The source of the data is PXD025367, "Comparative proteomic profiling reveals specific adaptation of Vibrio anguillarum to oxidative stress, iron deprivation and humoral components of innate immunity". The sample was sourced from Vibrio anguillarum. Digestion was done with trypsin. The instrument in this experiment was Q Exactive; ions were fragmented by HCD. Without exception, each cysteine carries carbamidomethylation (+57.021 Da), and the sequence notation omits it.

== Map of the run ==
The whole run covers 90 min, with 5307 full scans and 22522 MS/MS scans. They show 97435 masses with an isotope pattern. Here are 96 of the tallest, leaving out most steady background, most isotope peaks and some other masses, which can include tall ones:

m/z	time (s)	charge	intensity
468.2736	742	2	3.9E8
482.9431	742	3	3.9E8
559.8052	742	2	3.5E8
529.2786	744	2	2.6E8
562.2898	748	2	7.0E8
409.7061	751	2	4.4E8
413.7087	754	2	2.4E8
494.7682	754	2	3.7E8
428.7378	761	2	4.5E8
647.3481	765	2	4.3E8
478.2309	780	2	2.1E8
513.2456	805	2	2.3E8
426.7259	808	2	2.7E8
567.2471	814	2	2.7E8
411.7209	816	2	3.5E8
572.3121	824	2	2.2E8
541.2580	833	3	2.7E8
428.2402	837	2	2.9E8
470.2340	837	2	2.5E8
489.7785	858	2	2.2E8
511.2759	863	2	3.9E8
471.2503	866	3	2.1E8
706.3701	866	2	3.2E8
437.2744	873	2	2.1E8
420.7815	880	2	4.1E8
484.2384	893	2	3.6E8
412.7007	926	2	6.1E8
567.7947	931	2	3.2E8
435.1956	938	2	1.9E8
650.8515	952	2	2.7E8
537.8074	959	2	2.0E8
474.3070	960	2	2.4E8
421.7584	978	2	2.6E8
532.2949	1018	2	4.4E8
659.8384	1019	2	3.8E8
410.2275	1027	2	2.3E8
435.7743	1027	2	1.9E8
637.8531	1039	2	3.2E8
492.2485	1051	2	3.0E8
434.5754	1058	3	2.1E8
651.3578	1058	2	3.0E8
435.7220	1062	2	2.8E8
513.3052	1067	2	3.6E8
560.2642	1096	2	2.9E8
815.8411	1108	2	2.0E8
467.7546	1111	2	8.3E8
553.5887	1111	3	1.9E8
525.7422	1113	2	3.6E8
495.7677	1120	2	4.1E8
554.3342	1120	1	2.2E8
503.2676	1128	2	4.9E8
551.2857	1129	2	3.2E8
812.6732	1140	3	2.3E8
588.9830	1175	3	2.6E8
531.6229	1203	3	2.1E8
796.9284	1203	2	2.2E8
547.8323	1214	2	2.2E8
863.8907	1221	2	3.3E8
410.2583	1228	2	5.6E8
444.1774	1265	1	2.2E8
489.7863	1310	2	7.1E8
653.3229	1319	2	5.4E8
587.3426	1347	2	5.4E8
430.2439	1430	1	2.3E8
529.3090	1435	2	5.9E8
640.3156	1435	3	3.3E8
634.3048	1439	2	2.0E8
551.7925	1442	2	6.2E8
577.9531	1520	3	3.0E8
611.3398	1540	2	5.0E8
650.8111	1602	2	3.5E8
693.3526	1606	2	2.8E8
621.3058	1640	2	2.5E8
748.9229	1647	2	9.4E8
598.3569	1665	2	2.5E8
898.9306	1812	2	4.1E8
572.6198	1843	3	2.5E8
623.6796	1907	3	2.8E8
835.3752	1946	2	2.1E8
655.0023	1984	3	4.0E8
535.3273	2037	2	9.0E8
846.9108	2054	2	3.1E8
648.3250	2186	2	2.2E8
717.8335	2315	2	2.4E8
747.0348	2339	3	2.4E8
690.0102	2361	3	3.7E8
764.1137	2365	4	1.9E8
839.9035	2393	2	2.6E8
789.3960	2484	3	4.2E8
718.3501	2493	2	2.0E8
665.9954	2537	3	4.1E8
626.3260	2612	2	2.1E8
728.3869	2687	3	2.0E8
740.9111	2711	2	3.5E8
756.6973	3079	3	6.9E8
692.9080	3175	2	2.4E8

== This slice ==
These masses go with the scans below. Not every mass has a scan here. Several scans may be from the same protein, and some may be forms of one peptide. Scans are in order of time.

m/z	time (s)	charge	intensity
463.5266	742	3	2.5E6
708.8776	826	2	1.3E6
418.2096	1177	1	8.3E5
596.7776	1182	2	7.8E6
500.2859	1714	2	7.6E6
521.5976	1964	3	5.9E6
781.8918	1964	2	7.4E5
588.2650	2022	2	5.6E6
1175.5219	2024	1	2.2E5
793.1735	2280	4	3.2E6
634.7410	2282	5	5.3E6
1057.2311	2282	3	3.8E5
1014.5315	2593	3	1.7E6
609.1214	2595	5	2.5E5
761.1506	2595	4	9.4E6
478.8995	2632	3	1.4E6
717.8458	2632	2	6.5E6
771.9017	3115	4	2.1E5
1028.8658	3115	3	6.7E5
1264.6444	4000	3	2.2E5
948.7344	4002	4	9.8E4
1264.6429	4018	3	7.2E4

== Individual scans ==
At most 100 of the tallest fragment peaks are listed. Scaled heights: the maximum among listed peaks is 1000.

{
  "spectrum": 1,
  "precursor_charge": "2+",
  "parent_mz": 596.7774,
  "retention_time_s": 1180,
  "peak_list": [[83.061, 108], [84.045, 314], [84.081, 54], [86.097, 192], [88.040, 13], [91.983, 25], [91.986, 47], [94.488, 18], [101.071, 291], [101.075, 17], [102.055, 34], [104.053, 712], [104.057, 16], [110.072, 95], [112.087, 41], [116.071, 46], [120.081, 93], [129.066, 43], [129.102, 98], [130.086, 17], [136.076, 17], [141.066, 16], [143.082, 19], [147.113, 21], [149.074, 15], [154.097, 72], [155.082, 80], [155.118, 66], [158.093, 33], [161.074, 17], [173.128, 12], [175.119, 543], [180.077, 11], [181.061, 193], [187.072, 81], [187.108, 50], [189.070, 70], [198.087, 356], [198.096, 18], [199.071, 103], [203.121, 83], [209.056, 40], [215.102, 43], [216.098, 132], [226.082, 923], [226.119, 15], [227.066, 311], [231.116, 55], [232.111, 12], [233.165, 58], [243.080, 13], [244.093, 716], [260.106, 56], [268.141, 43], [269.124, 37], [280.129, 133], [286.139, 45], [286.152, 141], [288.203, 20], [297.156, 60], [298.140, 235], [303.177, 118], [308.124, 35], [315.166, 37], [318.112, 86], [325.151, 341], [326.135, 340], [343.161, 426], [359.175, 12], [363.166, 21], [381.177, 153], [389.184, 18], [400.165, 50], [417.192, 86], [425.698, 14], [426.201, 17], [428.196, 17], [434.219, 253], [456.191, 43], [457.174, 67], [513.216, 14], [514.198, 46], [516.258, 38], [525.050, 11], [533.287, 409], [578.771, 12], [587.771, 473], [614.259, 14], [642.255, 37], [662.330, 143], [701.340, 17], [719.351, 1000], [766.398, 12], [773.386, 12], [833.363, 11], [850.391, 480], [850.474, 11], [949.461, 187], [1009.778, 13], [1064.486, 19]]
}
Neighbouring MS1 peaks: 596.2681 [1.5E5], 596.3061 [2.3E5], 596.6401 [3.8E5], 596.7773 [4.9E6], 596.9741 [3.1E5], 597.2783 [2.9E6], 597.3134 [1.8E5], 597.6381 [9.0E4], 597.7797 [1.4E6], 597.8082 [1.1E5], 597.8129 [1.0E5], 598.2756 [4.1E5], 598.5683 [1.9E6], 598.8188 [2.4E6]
Candidates, best first:
  QDVMGEVMQR, 99%
Annotation: y1 at 175.119, y2 at 303.177, y3 at 434.219, y4 at 533.287, y5 at 662.330, y6 at 719.351, y7 at 850.391, y7++ at 425.698, y8 at 949.461, y9 at 1064.486, b2 at 244.093, b3 at 343.161, y1-NH3 at 158.093, y2-NH3 at 286.152, y3-NH3 at 417.192, y4-NH3 at 516.258, y6-H2O at 701.340, y7-NH3 at 833.363, b2-H2O at 226.082, b2-NH3 at 227.066, b3-H2O at 325.151, b3-NH3 at 326.135, b4-H2O at 456.191, b4-NH3 at 457.174, b5-H2O at 513.216, b5-NH3 at 514.198, b6-H2O at 642.255, a1 at 101.071, a2 at 216.098, a3 at 315.166, precursor-H2O++ at 587.771, int MG-CO at 161.074, int GE at 187.072, int DV-CO at 187.108, int MG at 189.070, int VM-CO at 203.121, int DV at 215.102, int VM at 231.116, int MQ-CO at 232.111, int MQ at 260.106, int GEV at 286.139, int MGE at 318.112, int VMQ at 359.175, immonium E-H2O at 84.045, immonium D at 88.040, immonium E at 102.055, immonium M at 104.053, immonium R-NH3 at 112.087

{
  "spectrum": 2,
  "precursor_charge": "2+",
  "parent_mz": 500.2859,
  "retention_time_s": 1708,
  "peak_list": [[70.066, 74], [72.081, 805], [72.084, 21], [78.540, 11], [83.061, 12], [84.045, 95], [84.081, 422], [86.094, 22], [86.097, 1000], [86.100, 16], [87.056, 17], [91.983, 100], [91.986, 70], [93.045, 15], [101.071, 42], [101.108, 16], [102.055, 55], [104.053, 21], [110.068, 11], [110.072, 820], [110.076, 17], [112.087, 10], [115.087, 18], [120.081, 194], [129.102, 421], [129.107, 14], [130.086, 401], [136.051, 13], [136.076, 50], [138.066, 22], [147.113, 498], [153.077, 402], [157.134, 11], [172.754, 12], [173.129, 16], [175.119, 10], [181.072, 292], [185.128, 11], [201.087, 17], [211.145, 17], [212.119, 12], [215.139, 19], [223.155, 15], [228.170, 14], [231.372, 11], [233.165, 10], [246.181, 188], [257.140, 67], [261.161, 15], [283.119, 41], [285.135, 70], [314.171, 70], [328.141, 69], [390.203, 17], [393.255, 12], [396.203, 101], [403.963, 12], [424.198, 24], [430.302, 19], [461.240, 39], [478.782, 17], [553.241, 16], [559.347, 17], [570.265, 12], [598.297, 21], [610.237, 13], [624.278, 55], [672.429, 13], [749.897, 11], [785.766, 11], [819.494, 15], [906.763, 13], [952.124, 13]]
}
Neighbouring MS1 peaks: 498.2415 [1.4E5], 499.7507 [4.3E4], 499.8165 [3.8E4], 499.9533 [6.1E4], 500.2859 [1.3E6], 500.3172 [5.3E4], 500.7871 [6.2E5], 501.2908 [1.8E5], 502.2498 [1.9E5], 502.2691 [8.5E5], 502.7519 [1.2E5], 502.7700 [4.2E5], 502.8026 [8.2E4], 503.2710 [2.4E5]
Candidates, best first:
  (carb)-HFIEAIVK, 90%
Annotation: y1 at 147.113, y2 at 246.181, y4 at 430.302, y5 at 559.347, y6 at 672.429, y7 at 819.494, b1 at 181.072, b2 at 328.141, b4 at 570.265, y1-H2O at 129.102, y1-NH3 at 130.086, y2-H2O at 228.170, a1 at 153.077, int AI-CO at 157.134, int AI at 185.128, int EA at 201.087, int FI-CO at 233.165, int FI at 261.161, int IEA at 314.171, int FIE at 390.203, int FIEA at 461.240, immonium V at 72.081, immonium E-H2O at 84.045, immonium K-NH3 at 84.081, immonium L/I at 86.097, immonium K at 101.108, immonium E at 102.055, immonium H at 110.072, immonium F at 120.081

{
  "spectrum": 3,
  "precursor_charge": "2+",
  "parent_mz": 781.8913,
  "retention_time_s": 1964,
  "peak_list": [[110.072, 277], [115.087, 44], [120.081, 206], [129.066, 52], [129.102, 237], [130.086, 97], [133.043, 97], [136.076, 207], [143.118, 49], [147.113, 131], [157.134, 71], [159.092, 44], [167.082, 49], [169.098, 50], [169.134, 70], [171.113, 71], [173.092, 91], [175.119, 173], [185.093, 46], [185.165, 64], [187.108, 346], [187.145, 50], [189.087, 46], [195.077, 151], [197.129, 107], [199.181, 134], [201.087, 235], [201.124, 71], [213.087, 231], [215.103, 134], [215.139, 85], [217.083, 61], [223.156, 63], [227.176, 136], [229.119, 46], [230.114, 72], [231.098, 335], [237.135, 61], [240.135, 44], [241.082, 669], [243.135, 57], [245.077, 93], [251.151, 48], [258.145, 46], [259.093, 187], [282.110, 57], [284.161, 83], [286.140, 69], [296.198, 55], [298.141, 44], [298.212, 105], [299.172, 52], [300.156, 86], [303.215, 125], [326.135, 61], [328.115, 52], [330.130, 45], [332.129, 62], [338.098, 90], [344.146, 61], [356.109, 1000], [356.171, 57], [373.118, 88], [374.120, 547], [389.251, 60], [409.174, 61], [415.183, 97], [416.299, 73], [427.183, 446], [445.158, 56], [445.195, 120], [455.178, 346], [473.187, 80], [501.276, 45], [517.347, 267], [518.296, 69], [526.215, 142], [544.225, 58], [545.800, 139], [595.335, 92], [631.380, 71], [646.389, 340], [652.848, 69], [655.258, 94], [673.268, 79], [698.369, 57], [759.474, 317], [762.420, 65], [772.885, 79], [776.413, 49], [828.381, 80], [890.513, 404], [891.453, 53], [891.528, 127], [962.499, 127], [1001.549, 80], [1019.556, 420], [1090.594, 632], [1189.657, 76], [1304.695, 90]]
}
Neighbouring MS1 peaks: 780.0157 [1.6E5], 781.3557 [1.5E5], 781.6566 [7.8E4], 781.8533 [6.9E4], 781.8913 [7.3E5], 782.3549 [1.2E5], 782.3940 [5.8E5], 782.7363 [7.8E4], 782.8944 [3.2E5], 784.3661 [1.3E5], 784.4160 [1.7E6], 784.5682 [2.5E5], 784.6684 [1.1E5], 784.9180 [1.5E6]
Candidates, best first:
  EEDVAEMLETLRK, 99%
Annotation: y1 at 147.113, y2 at 303.215, y3 at 416.299, y4 at 517.347, y5 at 646.389, y6 at 759.474, y7 at 890.513, y8 at 1019.556, y9 at 1090.594, y9++ at 545.800, y10 at 1189.657, y10++ at 595.335, y11 at 1304.695, y11++ at 652.848, b2 at 259.093, b3 at 374.120, b4 at 473.187, b5 at 544.225, b6 at 673.268, y1-H2O at 129.102, y1-NH3 at 130.086, y8-H2O at 1001.549, y8-H2O++ at 501.276, b2-H2O at 241.082, b3-H2O at 356.109, b4-H2O at 455.178, b5-H2O at 526.215, b6-H2O at 655.258, a2 at 231.098, a4 at 445.195, precursor-H2O++ at 772.885, int VA-CO at 143.118, int VA at 171.113, int AE-CO at 173.092, int DV-CO at 187.108, int TL-CO at 187.145, int TL-H2O at 197.129, int AE at 201.087, int DV at 215.103, int TL at 215.139, int ED-CO at 217.083, int LE at 243.135, int ED at 245.077, int DVA at 286.140, int VAE at 300.156, int EDV-H2O at 326.135, int AEM at 332.129, int EDV at 344.146, int EDVA at 415.183

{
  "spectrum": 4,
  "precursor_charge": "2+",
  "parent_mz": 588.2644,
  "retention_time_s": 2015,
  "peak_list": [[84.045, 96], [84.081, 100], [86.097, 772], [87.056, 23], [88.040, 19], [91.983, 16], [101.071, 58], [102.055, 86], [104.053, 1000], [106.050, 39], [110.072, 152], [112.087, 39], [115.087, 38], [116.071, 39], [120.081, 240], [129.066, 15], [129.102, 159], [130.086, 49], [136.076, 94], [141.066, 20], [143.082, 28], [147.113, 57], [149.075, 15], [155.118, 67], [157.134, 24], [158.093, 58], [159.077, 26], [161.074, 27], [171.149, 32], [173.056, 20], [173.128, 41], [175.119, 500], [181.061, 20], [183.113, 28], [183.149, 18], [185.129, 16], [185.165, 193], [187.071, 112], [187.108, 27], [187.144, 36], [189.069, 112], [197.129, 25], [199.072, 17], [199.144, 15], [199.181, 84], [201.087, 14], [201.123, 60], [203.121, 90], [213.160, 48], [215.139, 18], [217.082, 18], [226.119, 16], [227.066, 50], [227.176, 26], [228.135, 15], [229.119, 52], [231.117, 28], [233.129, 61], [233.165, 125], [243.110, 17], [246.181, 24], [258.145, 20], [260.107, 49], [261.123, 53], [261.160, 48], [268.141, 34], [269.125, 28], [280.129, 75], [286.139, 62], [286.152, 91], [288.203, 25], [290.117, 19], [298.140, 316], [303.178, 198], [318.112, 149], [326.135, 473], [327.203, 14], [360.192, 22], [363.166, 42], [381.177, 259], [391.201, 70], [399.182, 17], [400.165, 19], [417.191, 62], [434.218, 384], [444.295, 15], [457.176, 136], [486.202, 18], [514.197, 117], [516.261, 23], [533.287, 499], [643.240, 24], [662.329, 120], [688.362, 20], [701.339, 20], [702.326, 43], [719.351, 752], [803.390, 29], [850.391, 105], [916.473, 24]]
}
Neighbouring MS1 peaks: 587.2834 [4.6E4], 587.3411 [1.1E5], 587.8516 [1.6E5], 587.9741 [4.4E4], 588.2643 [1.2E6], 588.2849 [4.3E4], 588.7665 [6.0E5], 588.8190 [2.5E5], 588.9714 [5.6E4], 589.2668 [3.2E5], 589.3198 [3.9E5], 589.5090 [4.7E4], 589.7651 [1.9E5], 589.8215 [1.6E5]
Compared with scan 1, this peptide measures about 17.03 Da lighter. Recurring here: that scan's y1, y2, y3, y4, y5, y6 and y7. Shifted by that mass: scan 1's b2 to 227.066, b3 to 326.135.
Candidates, best first:
  (pyro)-QDVMGEVMQR, 99%
Annotation: y1 at 175.119, y2 at 303.178, y3 at 434.218, y4 at 533.287, y5 at 662.329, y6 at 719.351, y7 at 850.391, b2 at 227.066, b3 at 326.135, b4 at 457.176, b5 at 514.197, b6 at 643.240, y1-NH3 at 158.093, y2-NH3 at 286.152, y3-NH3 at 417.191, y4-NH3 at 516.261, y6-H2O at 701.339, y6-NH3 at 702.326, a1 at 84.045, a2 at 199.072, a3 at 298.140, a5 at 486.202, int GE-CO at 159.077, int MG-CO at 161.074, int GE at 187.071, int MG at 189.069, int EV-CO at 201.123, int VM-CO at 203.121, int EV at 229.119, int VM at 231.117, int MQ at 260.107, int GEV at 286.139, int MGE at 318.112, immonium D at 88.040, immonium Q at 101.071, immonium E at 102.055, immonium M at 104.053, immonium R-NH3 at 112.087

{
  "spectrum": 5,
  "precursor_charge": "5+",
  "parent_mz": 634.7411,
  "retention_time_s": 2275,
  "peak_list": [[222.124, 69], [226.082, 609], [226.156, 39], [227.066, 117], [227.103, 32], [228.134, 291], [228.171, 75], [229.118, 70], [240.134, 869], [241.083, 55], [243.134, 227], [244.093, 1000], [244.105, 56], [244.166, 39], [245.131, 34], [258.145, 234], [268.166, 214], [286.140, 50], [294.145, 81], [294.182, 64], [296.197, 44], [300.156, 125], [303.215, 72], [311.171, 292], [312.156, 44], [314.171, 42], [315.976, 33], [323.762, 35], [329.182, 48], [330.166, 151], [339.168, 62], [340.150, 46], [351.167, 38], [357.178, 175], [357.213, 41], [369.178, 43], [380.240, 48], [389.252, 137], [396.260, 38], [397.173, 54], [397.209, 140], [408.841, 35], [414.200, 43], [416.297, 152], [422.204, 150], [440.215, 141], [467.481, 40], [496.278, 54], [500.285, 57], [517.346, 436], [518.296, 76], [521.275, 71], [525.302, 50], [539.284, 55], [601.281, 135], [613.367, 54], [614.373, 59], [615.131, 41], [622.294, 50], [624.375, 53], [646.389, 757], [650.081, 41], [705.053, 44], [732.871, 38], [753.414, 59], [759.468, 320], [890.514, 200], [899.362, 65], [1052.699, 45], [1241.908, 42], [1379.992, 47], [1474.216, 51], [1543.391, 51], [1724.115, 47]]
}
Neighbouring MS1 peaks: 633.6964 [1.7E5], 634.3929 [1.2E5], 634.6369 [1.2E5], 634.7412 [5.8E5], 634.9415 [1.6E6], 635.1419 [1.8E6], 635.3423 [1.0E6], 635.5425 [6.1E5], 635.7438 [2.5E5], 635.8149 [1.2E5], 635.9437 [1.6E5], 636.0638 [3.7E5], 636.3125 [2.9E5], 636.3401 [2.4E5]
Against scan 3, this peptide measures about 1606.90 Da heavier. Shared peaks include that scan's y2, y3, y4, y5, y6 and y7.
Candidates, best first:
  GLENITVEKPAVEVKEEDVAEMLETLRK, 90%
Annotation: y2 at 303.215, y3 at 416.297, y4 at 517.346, y5 at 646.389, y6 at 759.468, y6++ at 380.240, y7 at 890.514, b3 at 300.156, b4 at 414.200, b4-NH3 at 397.173, int PAV at 268.166, int DVA at 286.140, int NIT-H2O at 311.171, int TVE-H2O at 312.156, int NIT at 329.182, int TVE at 330.166, int LEN-H2O at 339.168, int LEN at 357.178, int VEK at 357.213, int KPAV at 396.260, int PAVE at 397.209, int PAVEV at 496.278, int ETLR at 500.285, int PAVEVK at 624.375

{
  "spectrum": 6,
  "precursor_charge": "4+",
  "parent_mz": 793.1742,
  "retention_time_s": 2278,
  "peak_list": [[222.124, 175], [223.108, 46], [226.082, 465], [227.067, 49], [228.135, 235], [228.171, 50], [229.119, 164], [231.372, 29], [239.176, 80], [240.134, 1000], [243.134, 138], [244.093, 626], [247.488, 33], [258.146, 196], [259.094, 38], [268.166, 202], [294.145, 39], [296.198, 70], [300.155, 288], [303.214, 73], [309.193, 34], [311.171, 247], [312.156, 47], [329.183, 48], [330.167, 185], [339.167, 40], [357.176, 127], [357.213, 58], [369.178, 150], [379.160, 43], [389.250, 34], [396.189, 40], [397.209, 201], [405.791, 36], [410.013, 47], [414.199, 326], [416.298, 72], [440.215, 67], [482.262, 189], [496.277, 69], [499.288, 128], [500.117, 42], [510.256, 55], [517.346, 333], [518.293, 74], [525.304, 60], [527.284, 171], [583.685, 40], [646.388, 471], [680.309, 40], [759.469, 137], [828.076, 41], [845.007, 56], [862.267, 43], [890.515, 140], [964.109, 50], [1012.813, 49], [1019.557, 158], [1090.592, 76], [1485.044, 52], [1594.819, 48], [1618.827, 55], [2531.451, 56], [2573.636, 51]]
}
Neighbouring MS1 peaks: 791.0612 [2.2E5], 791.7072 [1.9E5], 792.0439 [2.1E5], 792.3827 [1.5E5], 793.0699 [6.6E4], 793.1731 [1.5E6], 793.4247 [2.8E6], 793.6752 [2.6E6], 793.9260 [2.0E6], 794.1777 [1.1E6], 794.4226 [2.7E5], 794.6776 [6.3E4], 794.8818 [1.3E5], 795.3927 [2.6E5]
Same neutral mass as scan 5, at another charge and at about the same time. The peaks in common include that scan's b3, b4, y2, y3, y4, y5, y6 and y7.
Candidates, best first:
  GLENITVEKPAVEVKEEDVAEMLETLRK, 90%
Annotation: y2 at 303.214, y3 at 416.298, y4 at 517.346, y5 at 646.388, y6 at 759.469, y7 at 890.515, y8 at 1019.557, y9 at 1090.592, b3 at 300.155, b4 at 414.199, b5 at 527.284, b4-H2O at 396.189, b5-NH3 at 510.256, a5 at 499.288, int PAV at 268.166, int NIT-H2O at 311.171, int TVE-H2O at 312.156, int NIT at 329.183, int TVE at 330.167, int LEN-H2O at 339.167, int LEN at 357.176, int VEK at 357.213, int PAVE at 397.209, int PAVEV at 496.277

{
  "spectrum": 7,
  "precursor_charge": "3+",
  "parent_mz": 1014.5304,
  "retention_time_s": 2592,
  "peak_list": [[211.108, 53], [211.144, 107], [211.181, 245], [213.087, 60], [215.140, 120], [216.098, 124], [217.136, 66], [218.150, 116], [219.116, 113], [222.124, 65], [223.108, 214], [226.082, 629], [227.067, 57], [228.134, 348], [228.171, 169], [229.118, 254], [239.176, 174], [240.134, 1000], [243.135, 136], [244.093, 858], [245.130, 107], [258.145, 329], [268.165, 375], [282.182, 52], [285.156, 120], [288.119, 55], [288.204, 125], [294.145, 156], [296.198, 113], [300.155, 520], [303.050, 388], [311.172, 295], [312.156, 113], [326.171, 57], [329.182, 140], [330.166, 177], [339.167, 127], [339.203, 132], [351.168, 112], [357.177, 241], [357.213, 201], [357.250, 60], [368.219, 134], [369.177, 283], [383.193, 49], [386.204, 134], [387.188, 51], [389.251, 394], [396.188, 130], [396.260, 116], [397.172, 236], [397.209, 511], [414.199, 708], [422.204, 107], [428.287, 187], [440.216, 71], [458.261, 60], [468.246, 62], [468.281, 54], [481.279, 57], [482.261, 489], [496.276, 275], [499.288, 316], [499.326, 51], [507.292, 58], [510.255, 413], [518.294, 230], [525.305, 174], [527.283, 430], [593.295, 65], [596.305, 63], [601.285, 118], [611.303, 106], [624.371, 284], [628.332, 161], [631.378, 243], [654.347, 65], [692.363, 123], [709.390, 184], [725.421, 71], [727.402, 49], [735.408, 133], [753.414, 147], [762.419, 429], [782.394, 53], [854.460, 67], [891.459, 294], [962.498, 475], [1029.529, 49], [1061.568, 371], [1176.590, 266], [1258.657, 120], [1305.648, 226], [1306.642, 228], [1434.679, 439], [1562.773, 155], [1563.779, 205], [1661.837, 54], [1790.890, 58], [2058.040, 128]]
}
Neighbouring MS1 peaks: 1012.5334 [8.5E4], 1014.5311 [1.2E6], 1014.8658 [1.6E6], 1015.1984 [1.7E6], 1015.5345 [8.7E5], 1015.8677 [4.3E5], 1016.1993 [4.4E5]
Relative to scan 6, this peptide measures about 128.10 Da lighter. Recurring here: that scan's b3, b4 and b5. Shifted by that mass: that scan's y3 to 288.204 (y2 here), y4 to 389.251 (y3 here), y5 to 518.294 (y4 here), y6 to 631.378 (y5 here), y7 to 762.419 (y6 here).
Candidates, best first:
  GLENITVEKPAVEVKEEDVAEMLETLR, 99%
Annotation: y2 at 288.204, y3 at 389.251, y4 at 518.294, y5 at 631.378, y6 at 762.419, y7 at 891.459, y8 at 962.498, y9 at 1061.568, y10 at 1176.590, y11 at 1305.648, y12 at 1434.679, y13 at 1562.773, y14 at 1661.837, y15 at 1790.890, y18 at 2058.040, y18++ at 1029.529, b3 at 300.155, b4 at 414.199, b5 at 527.283, b6 at 628.332, b7 at 727.402, b4-H2O at 396.188, b4-NH3 at 397.172, b5-NH3 at 510.255, b6-NH3 at 611.303, b7-H2O at 709.390, a4 at 386.204, a5 at 499.288, int PAV at 268.165, int NIT-H2O at 311.172, int TVE-H2O at 312.156, int NIT at 329.182, int TVE at 330.166, int LEN-H2O at 339.167, int VEK-H2O at 339.203, int LEN at 357.177, int VEK at 357.213, int KEE-H2O at 369.177, int KEE at 387.188, int KPAV at 396.260, int PAVE at 397.209, int TVEK at 458.261, int PAVEV at 496.276, int PAVEVK at 624.371, y11 isotope at 1306.642, y13 isotope at 1563.779

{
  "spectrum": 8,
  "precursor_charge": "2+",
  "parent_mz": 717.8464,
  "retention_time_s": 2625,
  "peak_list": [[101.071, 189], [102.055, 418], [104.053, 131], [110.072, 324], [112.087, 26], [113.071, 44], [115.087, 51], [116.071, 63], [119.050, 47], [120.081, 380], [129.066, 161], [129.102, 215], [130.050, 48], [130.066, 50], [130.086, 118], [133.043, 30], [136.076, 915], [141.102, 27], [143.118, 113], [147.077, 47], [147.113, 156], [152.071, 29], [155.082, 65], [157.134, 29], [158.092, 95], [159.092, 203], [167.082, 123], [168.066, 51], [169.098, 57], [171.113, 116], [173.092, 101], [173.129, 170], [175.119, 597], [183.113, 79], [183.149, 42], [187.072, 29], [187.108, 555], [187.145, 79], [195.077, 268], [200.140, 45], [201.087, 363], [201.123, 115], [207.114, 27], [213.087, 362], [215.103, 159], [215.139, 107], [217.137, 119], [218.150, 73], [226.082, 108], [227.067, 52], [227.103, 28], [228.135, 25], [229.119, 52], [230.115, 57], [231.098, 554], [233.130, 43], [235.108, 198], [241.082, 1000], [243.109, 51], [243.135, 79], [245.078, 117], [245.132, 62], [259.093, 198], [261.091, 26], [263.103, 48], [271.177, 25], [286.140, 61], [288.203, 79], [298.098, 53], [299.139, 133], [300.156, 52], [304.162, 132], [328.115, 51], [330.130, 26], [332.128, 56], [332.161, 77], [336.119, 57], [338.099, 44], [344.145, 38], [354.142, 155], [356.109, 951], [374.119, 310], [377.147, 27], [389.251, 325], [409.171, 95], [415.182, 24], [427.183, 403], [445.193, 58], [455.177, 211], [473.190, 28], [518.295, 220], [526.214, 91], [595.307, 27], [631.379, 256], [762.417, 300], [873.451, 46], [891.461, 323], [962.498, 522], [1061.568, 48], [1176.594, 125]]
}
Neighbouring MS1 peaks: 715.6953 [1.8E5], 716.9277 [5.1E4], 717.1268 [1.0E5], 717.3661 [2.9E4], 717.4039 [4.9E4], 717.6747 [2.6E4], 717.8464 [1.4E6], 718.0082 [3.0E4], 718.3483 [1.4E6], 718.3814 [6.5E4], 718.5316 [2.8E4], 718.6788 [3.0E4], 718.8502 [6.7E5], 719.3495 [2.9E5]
Compared with scan 3, this peptide measures about 128.09 Da lighter. Recurring here: scan 3's b2, b3 and b4. Moved by the same mass: scan 3's y2 to 175.119 (y1 here), y3 to 288.203 (y2 here), y4 to 389.251 (y3 here), y5 to 518.295 (y4 here), y6 to 631.379 (y5 here).
Candidates, best first:
  EEDVAEMLETLR, 99%
Annotation: y1 at 175.119, y2 at 288.203, y3 at 389.251, y4 at 518.295, y5 at 631.379, y6 at 762.417, y7 at 891.461, y8 at 962.498, y9 at 1061.568, y10 at 1176.594, b2 at 259.093, b3 at 374.119, b4 at 473.190, y1-NH3 at 158.092, y2-NH3 at 271.177, y7-H2O at 873.451, b2-H2O at 241.082, b3-H2O at 356.109, b4-H2O at 455.177, b5-H2O at 526.214, a1 at 102.055, a2 at 231.098, a4 at 445.193, int VA-CO at 143.118, int VA at 171.113, int AE-CO at 173.092, int DV-CO at 187.108, int TL-CO at 187.145, int AE at 201.087, int DV at 215.103, int TL at 215.139, int ML-CO at 217.137, int ED-H2O at 227.067, int LE at 243.135, int ED at 245.078, int ML at 245.132, int EM at 261.091, int DVA at 286.140, int VAE at 300.156, int AEM at 332.128, int EDV at 344.145, int EDVA at 415.182, immonium M at 104.053, immonium R-NH3 at 112.087

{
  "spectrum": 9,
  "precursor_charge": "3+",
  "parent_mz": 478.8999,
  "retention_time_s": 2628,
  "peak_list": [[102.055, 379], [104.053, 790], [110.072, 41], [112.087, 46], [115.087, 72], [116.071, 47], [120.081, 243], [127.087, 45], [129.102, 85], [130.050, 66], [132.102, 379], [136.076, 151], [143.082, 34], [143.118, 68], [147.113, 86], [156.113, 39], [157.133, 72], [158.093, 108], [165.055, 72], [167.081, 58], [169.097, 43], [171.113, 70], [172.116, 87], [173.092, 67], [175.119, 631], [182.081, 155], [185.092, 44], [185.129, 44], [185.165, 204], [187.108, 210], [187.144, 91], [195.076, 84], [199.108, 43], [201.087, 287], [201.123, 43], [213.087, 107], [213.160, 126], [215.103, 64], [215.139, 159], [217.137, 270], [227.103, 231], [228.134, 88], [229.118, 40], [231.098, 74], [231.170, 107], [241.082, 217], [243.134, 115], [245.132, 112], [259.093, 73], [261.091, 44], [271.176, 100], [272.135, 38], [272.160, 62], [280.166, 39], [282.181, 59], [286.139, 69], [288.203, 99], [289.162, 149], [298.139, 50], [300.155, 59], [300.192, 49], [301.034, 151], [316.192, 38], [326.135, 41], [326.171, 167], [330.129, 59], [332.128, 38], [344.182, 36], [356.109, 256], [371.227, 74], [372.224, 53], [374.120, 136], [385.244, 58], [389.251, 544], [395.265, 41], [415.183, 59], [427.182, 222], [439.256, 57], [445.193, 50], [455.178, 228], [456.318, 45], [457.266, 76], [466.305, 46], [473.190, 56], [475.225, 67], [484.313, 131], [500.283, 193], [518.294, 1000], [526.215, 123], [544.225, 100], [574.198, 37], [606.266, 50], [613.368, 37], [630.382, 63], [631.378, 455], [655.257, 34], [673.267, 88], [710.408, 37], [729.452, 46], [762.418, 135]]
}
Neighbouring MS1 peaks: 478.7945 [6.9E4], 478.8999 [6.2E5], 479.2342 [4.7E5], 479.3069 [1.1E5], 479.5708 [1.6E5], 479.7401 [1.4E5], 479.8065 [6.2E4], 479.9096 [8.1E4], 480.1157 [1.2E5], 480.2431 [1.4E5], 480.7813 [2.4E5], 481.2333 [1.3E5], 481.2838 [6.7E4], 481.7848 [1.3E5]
The same neutral mass as scan 8, in a different charge state and at about the same time. Shared peaks include that scan's b3, b4, y1, y2, y3, y4, y5 and y6.
Candidates, best first:
  EEDVAEMLETLR, 99%
Annotation: y1 at 175.119, y2 at 288.203, y3 at 389.251, y4 at 518.294, y5 at 631.378, y5++ at 316.192, y6 at 762.418, b2 at 259.093, b3 at 374.120, b4 at 473.190, b5 at 544.225, b6 at 673.267, y1-NH3 at 158.093, y2-NH3 at 271.176, y3-NH3 at 372.224, y4-H2O at 500.283, y5-H2O at 613.368, b2-H2O at 241.082, b3-H2O at 356.109, b4-H2O at 455.178, b5-H2O at 526.215, b6-H2O at 655.257, a1 at 102.055, a2 at 231.098, a4 at 445.193, int VA-CO at 143.118, int VA at 171.113, int AE-CO at 173.092, int DV-CO at 187.108, int TL-CO at 187.144, int AE at 201.087, int DV at 215.103, int TL at 215.139, int ML-CO at 217.137, int LE at 243.134, int ML at 245.132, int EM at 261.091, int DVA at 286.139, int VAE at 300.155, int LET-H2O at 326.171, int AEM at 332.128, int LET at 344.182, int EDVA at 415.183, int LETL at 457.266, int MLET at 475.225, immonium M at 104.053, immonium R-NH3 at 112.087

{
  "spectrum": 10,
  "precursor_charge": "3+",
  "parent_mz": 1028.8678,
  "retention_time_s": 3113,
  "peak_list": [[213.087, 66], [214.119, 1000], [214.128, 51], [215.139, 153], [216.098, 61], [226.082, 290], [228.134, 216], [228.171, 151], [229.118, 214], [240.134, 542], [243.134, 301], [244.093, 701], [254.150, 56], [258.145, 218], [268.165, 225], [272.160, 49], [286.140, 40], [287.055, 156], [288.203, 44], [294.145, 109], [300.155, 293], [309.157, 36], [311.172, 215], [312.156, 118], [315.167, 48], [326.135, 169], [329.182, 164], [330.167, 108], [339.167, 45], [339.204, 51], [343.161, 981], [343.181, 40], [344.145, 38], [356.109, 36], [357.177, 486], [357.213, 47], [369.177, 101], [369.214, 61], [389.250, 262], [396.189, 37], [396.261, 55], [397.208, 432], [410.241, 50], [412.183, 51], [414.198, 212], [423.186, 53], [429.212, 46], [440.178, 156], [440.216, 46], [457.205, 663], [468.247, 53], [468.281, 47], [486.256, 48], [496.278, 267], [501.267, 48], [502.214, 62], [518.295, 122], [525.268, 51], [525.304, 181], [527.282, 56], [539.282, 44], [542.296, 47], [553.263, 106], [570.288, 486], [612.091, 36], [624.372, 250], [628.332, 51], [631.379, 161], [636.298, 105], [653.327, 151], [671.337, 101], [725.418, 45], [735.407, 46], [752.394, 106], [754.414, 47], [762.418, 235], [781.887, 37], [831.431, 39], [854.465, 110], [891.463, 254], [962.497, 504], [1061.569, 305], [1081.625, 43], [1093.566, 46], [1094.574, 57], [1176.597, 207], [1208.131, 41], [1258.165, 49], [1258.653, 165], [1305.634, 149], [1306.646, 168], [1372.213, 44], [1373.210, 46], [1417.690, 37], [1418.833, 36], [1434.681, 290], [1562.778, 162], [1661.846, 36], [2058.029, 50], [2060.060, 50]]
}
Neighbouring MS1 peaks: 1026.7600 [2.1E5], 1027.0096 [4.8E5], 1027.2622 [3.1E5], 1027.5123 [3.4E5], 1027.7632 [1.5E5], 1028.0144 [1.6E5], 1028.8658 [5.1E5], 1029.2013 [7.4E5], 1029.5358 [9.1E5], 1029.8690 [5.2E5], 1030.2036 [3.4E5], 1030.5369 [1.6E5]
Relative to scan 7, the neutral mass is about 43.01 Da heavier. Recurring here: that scan's y8, y9, y10, y11, y12, y13, y14 and y18. Moved by the same mass: that scan's b3 to 343.161, b4 to 457.205, b5 to 570.288, b6 to 671.337.
Candidates, best first:
  (carb)-GLENITVEKPAVEVKEEDVAEMLETLR, 90%
Annotation: y2 at 288.203, y3 at 389.250, y4 at 518.295, y5 at 631.379, y6 at 762.418, y7 at 891.463, y8 at 962.497, y9 at 1061.569, y10 at 1176.597, y11 at 1305.634, y11++ at 653.327, y12 at 1434.681, y13 at 1562.778, y13++ at 781.887, y14 at 1661.846, y14++ at 831.431, y18 at 2058.029, y19++ at 1093.566, y22++ at 1258.165, b2 at 214.119, b3 at 343.161, b4 at 457.205, b5 at 570.288, b6 at 671.337, y4-NH3 at 501.267, b4-NH3 at 440.178, b5-NH3 at 553.263, b7-H2O at 752.394, a3 at 315.167, a4 at 429.212, a5 at 542.296, int IT at 215.139, int EN-CO at 216.098, int EN-H2O at 226.082, int NI at 228.134, int VK at 228.171, int VE at 229.118, int EK-H2O at 240.134, int LE at 243.134, int EN at 244.093, int EK at 258.145, int PAV at 268.165, int DVA at 286.140, int AVE at 300.155, int NIT-H2O at 311.172, int TVE-H2O at 312.156, int EDV-H2O at 326.135, int NIT at 329.182, int TVE at 330.167, int LEN-H2O at 339.167, int VEK-H2O at 339.204, int EDV at 344.145, int LEN at 357.177, int VEK at 357.213, int KPAV at 396.261, int PAVE at 397.208, int EVKE at 486.256, int PAVEV at 496.278, int KEED at 502.214, int PAVEVK at 624.372, y11 isotope at 1306.646

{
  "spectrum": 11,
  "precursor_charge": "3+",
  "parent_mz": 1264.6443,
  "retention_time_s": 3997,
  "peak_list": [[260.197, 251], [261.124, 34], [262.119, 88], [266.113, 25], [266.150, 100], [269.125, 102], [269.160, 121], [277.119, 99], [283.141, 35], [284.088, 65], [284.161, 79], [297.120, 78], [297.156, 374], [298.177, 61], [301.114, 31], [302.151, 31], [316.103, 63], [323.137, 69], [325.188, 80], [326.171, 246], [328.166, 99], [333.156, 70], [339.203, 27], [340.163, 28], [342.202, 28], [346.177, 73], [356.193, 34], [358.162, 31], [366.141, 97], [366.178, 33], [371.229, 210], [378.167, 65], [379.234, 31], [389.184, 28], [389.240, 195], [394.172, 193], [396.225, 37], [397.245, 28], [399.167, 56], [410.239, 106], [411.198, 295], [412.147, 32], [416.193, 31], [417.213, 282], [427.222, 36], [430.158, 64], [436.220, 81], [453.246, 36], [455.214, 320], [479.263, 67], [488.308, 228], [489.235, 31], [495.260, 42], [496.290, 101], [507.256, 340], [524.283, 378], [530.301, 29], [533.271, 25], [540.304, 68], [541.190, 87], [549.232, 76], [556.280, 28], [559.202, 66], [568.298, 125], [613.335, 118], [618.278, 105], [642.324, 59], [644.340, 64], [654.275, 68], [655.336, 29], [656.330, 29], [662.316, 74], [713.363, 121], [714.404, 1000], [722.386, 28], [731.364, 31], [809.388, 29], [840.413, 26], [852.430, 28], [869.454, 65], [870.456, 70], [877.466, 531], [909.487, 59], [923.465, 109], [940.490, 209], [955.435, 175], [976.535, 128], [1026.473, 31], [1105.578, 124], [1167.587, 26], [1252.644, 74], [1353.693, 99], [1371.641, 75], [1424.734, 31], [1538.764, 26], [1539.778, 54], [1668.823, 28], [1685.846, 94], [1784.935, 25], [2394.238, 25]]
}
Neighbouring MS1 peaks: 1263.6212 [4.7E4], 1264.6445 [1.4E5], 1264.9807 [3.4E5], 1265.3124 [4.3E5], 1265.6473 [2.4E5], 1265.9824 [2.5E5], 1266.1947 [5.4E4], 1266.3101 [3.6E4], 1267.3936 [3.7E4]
Candidates, best first:
  INPAGAPTFAPVSIEEGQDLVFNATFEVYPEVELK, 99%
Annotation: y2 at 260.197, y3 at 389.240, y4 at 488.308, y6 at 714.404, y7 at 877.466, y8 at 976.535, y9 at 1105.578, y10 at 1252.644, y11 at 1353.693, y12 at 1424.734, y13 at 1538.764, y14 at 1685.846, b3 at 325.188, b4 at 396.225, b5 at 453.246, b6 at 524.283, b8 at 722.386, b9 at 869.454, b10 at 940.490, y3-H2O at 371.229, y14-NH3 at 1668.823, b5-NH3 at 436.220, b6-NH3 at 507.256, b9-NH3 at 852.430, b10-NH3 at 923.465, a6 at 496.290, int YP at 261.124, int FN at 262.119, int PVS-H2O at 266.150, int FE at 277.119, int NPA at 283.141, int PVS at 284.161, int PAGA at 297.156, int GQD at 301.114, int PEV at 326.171, int PTF-H2O at 328.166, int FNA at 333.156, int NPAG at 340.163, int VEL at 342.202, int PTF at 346.177, int EVE at 358.162, int TFE at 378.167, int PVSI at 397.245, int APTF at 417.213, int EGQD at 430.158, int PEVE at 455.214, int EVYP at 489.235, int PAGAPT at 495.260, int PEVEL at 568.298, int PTFAPV at 613.335, b9 isotope at 870.456

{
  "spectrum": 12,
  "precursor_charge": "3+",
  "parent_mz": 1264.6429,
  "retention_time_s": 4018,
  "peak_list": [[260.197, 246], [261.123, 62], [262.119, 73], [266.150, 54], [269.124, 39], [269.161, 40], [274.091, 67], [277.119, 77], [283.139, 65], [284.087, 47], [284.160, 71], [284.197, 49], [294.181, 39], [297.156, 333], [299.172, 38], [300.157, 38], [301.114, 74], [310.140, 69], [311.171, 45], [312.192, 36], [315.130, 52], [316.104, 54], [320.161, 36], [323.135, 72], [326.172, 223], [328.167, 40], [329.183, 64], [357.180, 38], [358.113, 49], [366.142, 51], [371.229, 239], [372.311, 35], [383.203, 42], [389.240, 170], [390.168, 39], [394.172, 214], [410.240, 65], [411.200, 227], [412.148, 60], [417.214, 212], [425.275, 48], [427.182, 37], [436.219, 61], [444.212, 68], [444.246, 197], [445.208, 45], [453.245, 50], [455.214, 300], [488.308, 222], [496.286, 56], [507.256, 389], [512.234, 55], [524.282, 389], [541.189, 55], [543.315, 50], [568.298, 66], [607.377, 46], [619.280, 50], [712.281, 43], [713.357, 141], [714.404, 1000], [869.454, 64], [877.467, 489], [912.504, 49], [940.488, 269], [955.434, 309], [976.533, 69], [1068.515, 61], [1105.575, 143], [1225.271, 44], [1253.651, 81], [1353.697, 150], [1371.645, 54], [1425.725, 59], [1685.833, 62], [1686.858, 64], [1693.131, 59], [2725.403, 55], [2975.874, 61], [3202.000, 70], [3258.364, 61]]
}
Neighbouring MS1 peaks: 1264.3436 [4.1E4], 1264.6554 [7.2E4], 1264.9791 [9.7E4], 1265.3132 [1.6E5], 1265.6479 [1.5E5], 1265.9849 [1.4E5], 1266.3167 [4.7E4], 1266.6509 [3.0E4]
The same precursor as scan 11 and at about the same time. The peaks in common include scan 11's y3, y4, y6, y7, y8, y9, y11 and y14.
Candidates, best first:
  INPAGAPTFAPVSIEEGQDLVFNATFEVYPEVELK, 90%
Annotation: y2 at 260.197, y3 at 389.240, y4 at 488.308, y6 at 714.404, y7 at 877.467, y8 at 976.533, y9 at 1105.575, y11 at 1353.697, y14 at 1685.833, b5 at 453.245, b6 at 524.282, b9 at 869.454, b10 at 940.488, y3-H2O at 371.229, b5-NH3 at 436.219, b6-NH3 at 507.256, a6 at 496.286, int YP at 261.123, int FN at 262.119, int PVS-H2O at 266.150, int FE at 277.119, int NPA at 283.139, int PVS at 284.160, int PAGA at 297.156, int GQD at 301.114, int EGQ at 315.130, int TFA at 320.161, int PEV at 326.172, int QDL at 357.180, int YPE at 390.168, int APTF at 417.214, int PEVE at 455.214, int PEVEL at 568.298

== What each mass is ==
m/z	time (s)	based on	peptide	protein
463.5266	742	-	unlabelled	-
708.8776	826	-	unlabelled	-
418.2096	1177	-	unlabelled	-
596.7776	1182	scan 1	QDVMGEVMQR	tig
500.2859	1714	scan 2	(carb)-HFIEAIVK	tig
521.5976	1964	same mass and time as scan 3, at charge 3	EEDVAEMLETLRK	tig
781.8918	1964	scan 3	EEDVAEMLETLRK	tig
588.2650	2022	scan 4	(pyro)-QDVMGEVMQR	tig
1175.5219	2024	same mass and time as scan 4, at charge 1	(pyro)-QDVMGEVMQR	tig
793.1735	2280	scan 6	GLENITVEKPAVEVKEEDVAEMLETLRK	tig
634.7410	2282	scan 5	GLENITVEKPAVEVKEEDVAEMLETLRK	tig
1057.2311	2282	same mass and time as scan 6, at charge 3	GLENITVEKPAVEVKEEDVAEMLETLRK	tig
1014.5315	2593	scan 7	GLENITVEKPAVEVKEEDVAEMLETLR	tig
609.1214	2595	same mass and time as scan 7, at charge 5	GLENITVEKPAVEVKEEDVAEMLETLR	tig
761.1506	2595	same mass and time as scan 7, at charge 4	GLENITVEKPAVEVKEEDVAEMLETLR	tig
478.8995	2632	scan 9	EEDVAEMLETLR	tig
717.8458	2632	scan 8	EEDVAEMLETLR	tig
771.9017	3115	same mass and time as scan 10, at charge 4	(carb)-GLENITVEKPAVEVKEEDVAEMLETLR	tig
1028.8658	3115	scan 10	(carb)-GLENITVEKPAVEVKEEDVAEMLETLR	tig
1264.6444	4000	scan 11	INPAGAPTFAPVSIEEGQDLVFNATFEVYPEVELK	tig
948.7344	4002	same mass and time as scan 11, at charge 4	INPAGAPTFAPVSIEEGQDLVFNATFEVYPEVELK	tig
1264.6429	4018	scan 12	INPAGAPTFAPVSIEEGQDLVFNATFEVYPEVELK	tig

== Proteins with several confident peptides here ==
- Scans 1, 2, 3, 4, 5, 6, 7, 8, 9, 10, 11 and 12: 7 peptides of Trigger factor (tig, A0A191W2Z4). These scans cover residues 64-81 and 84-146 of its 433 residues.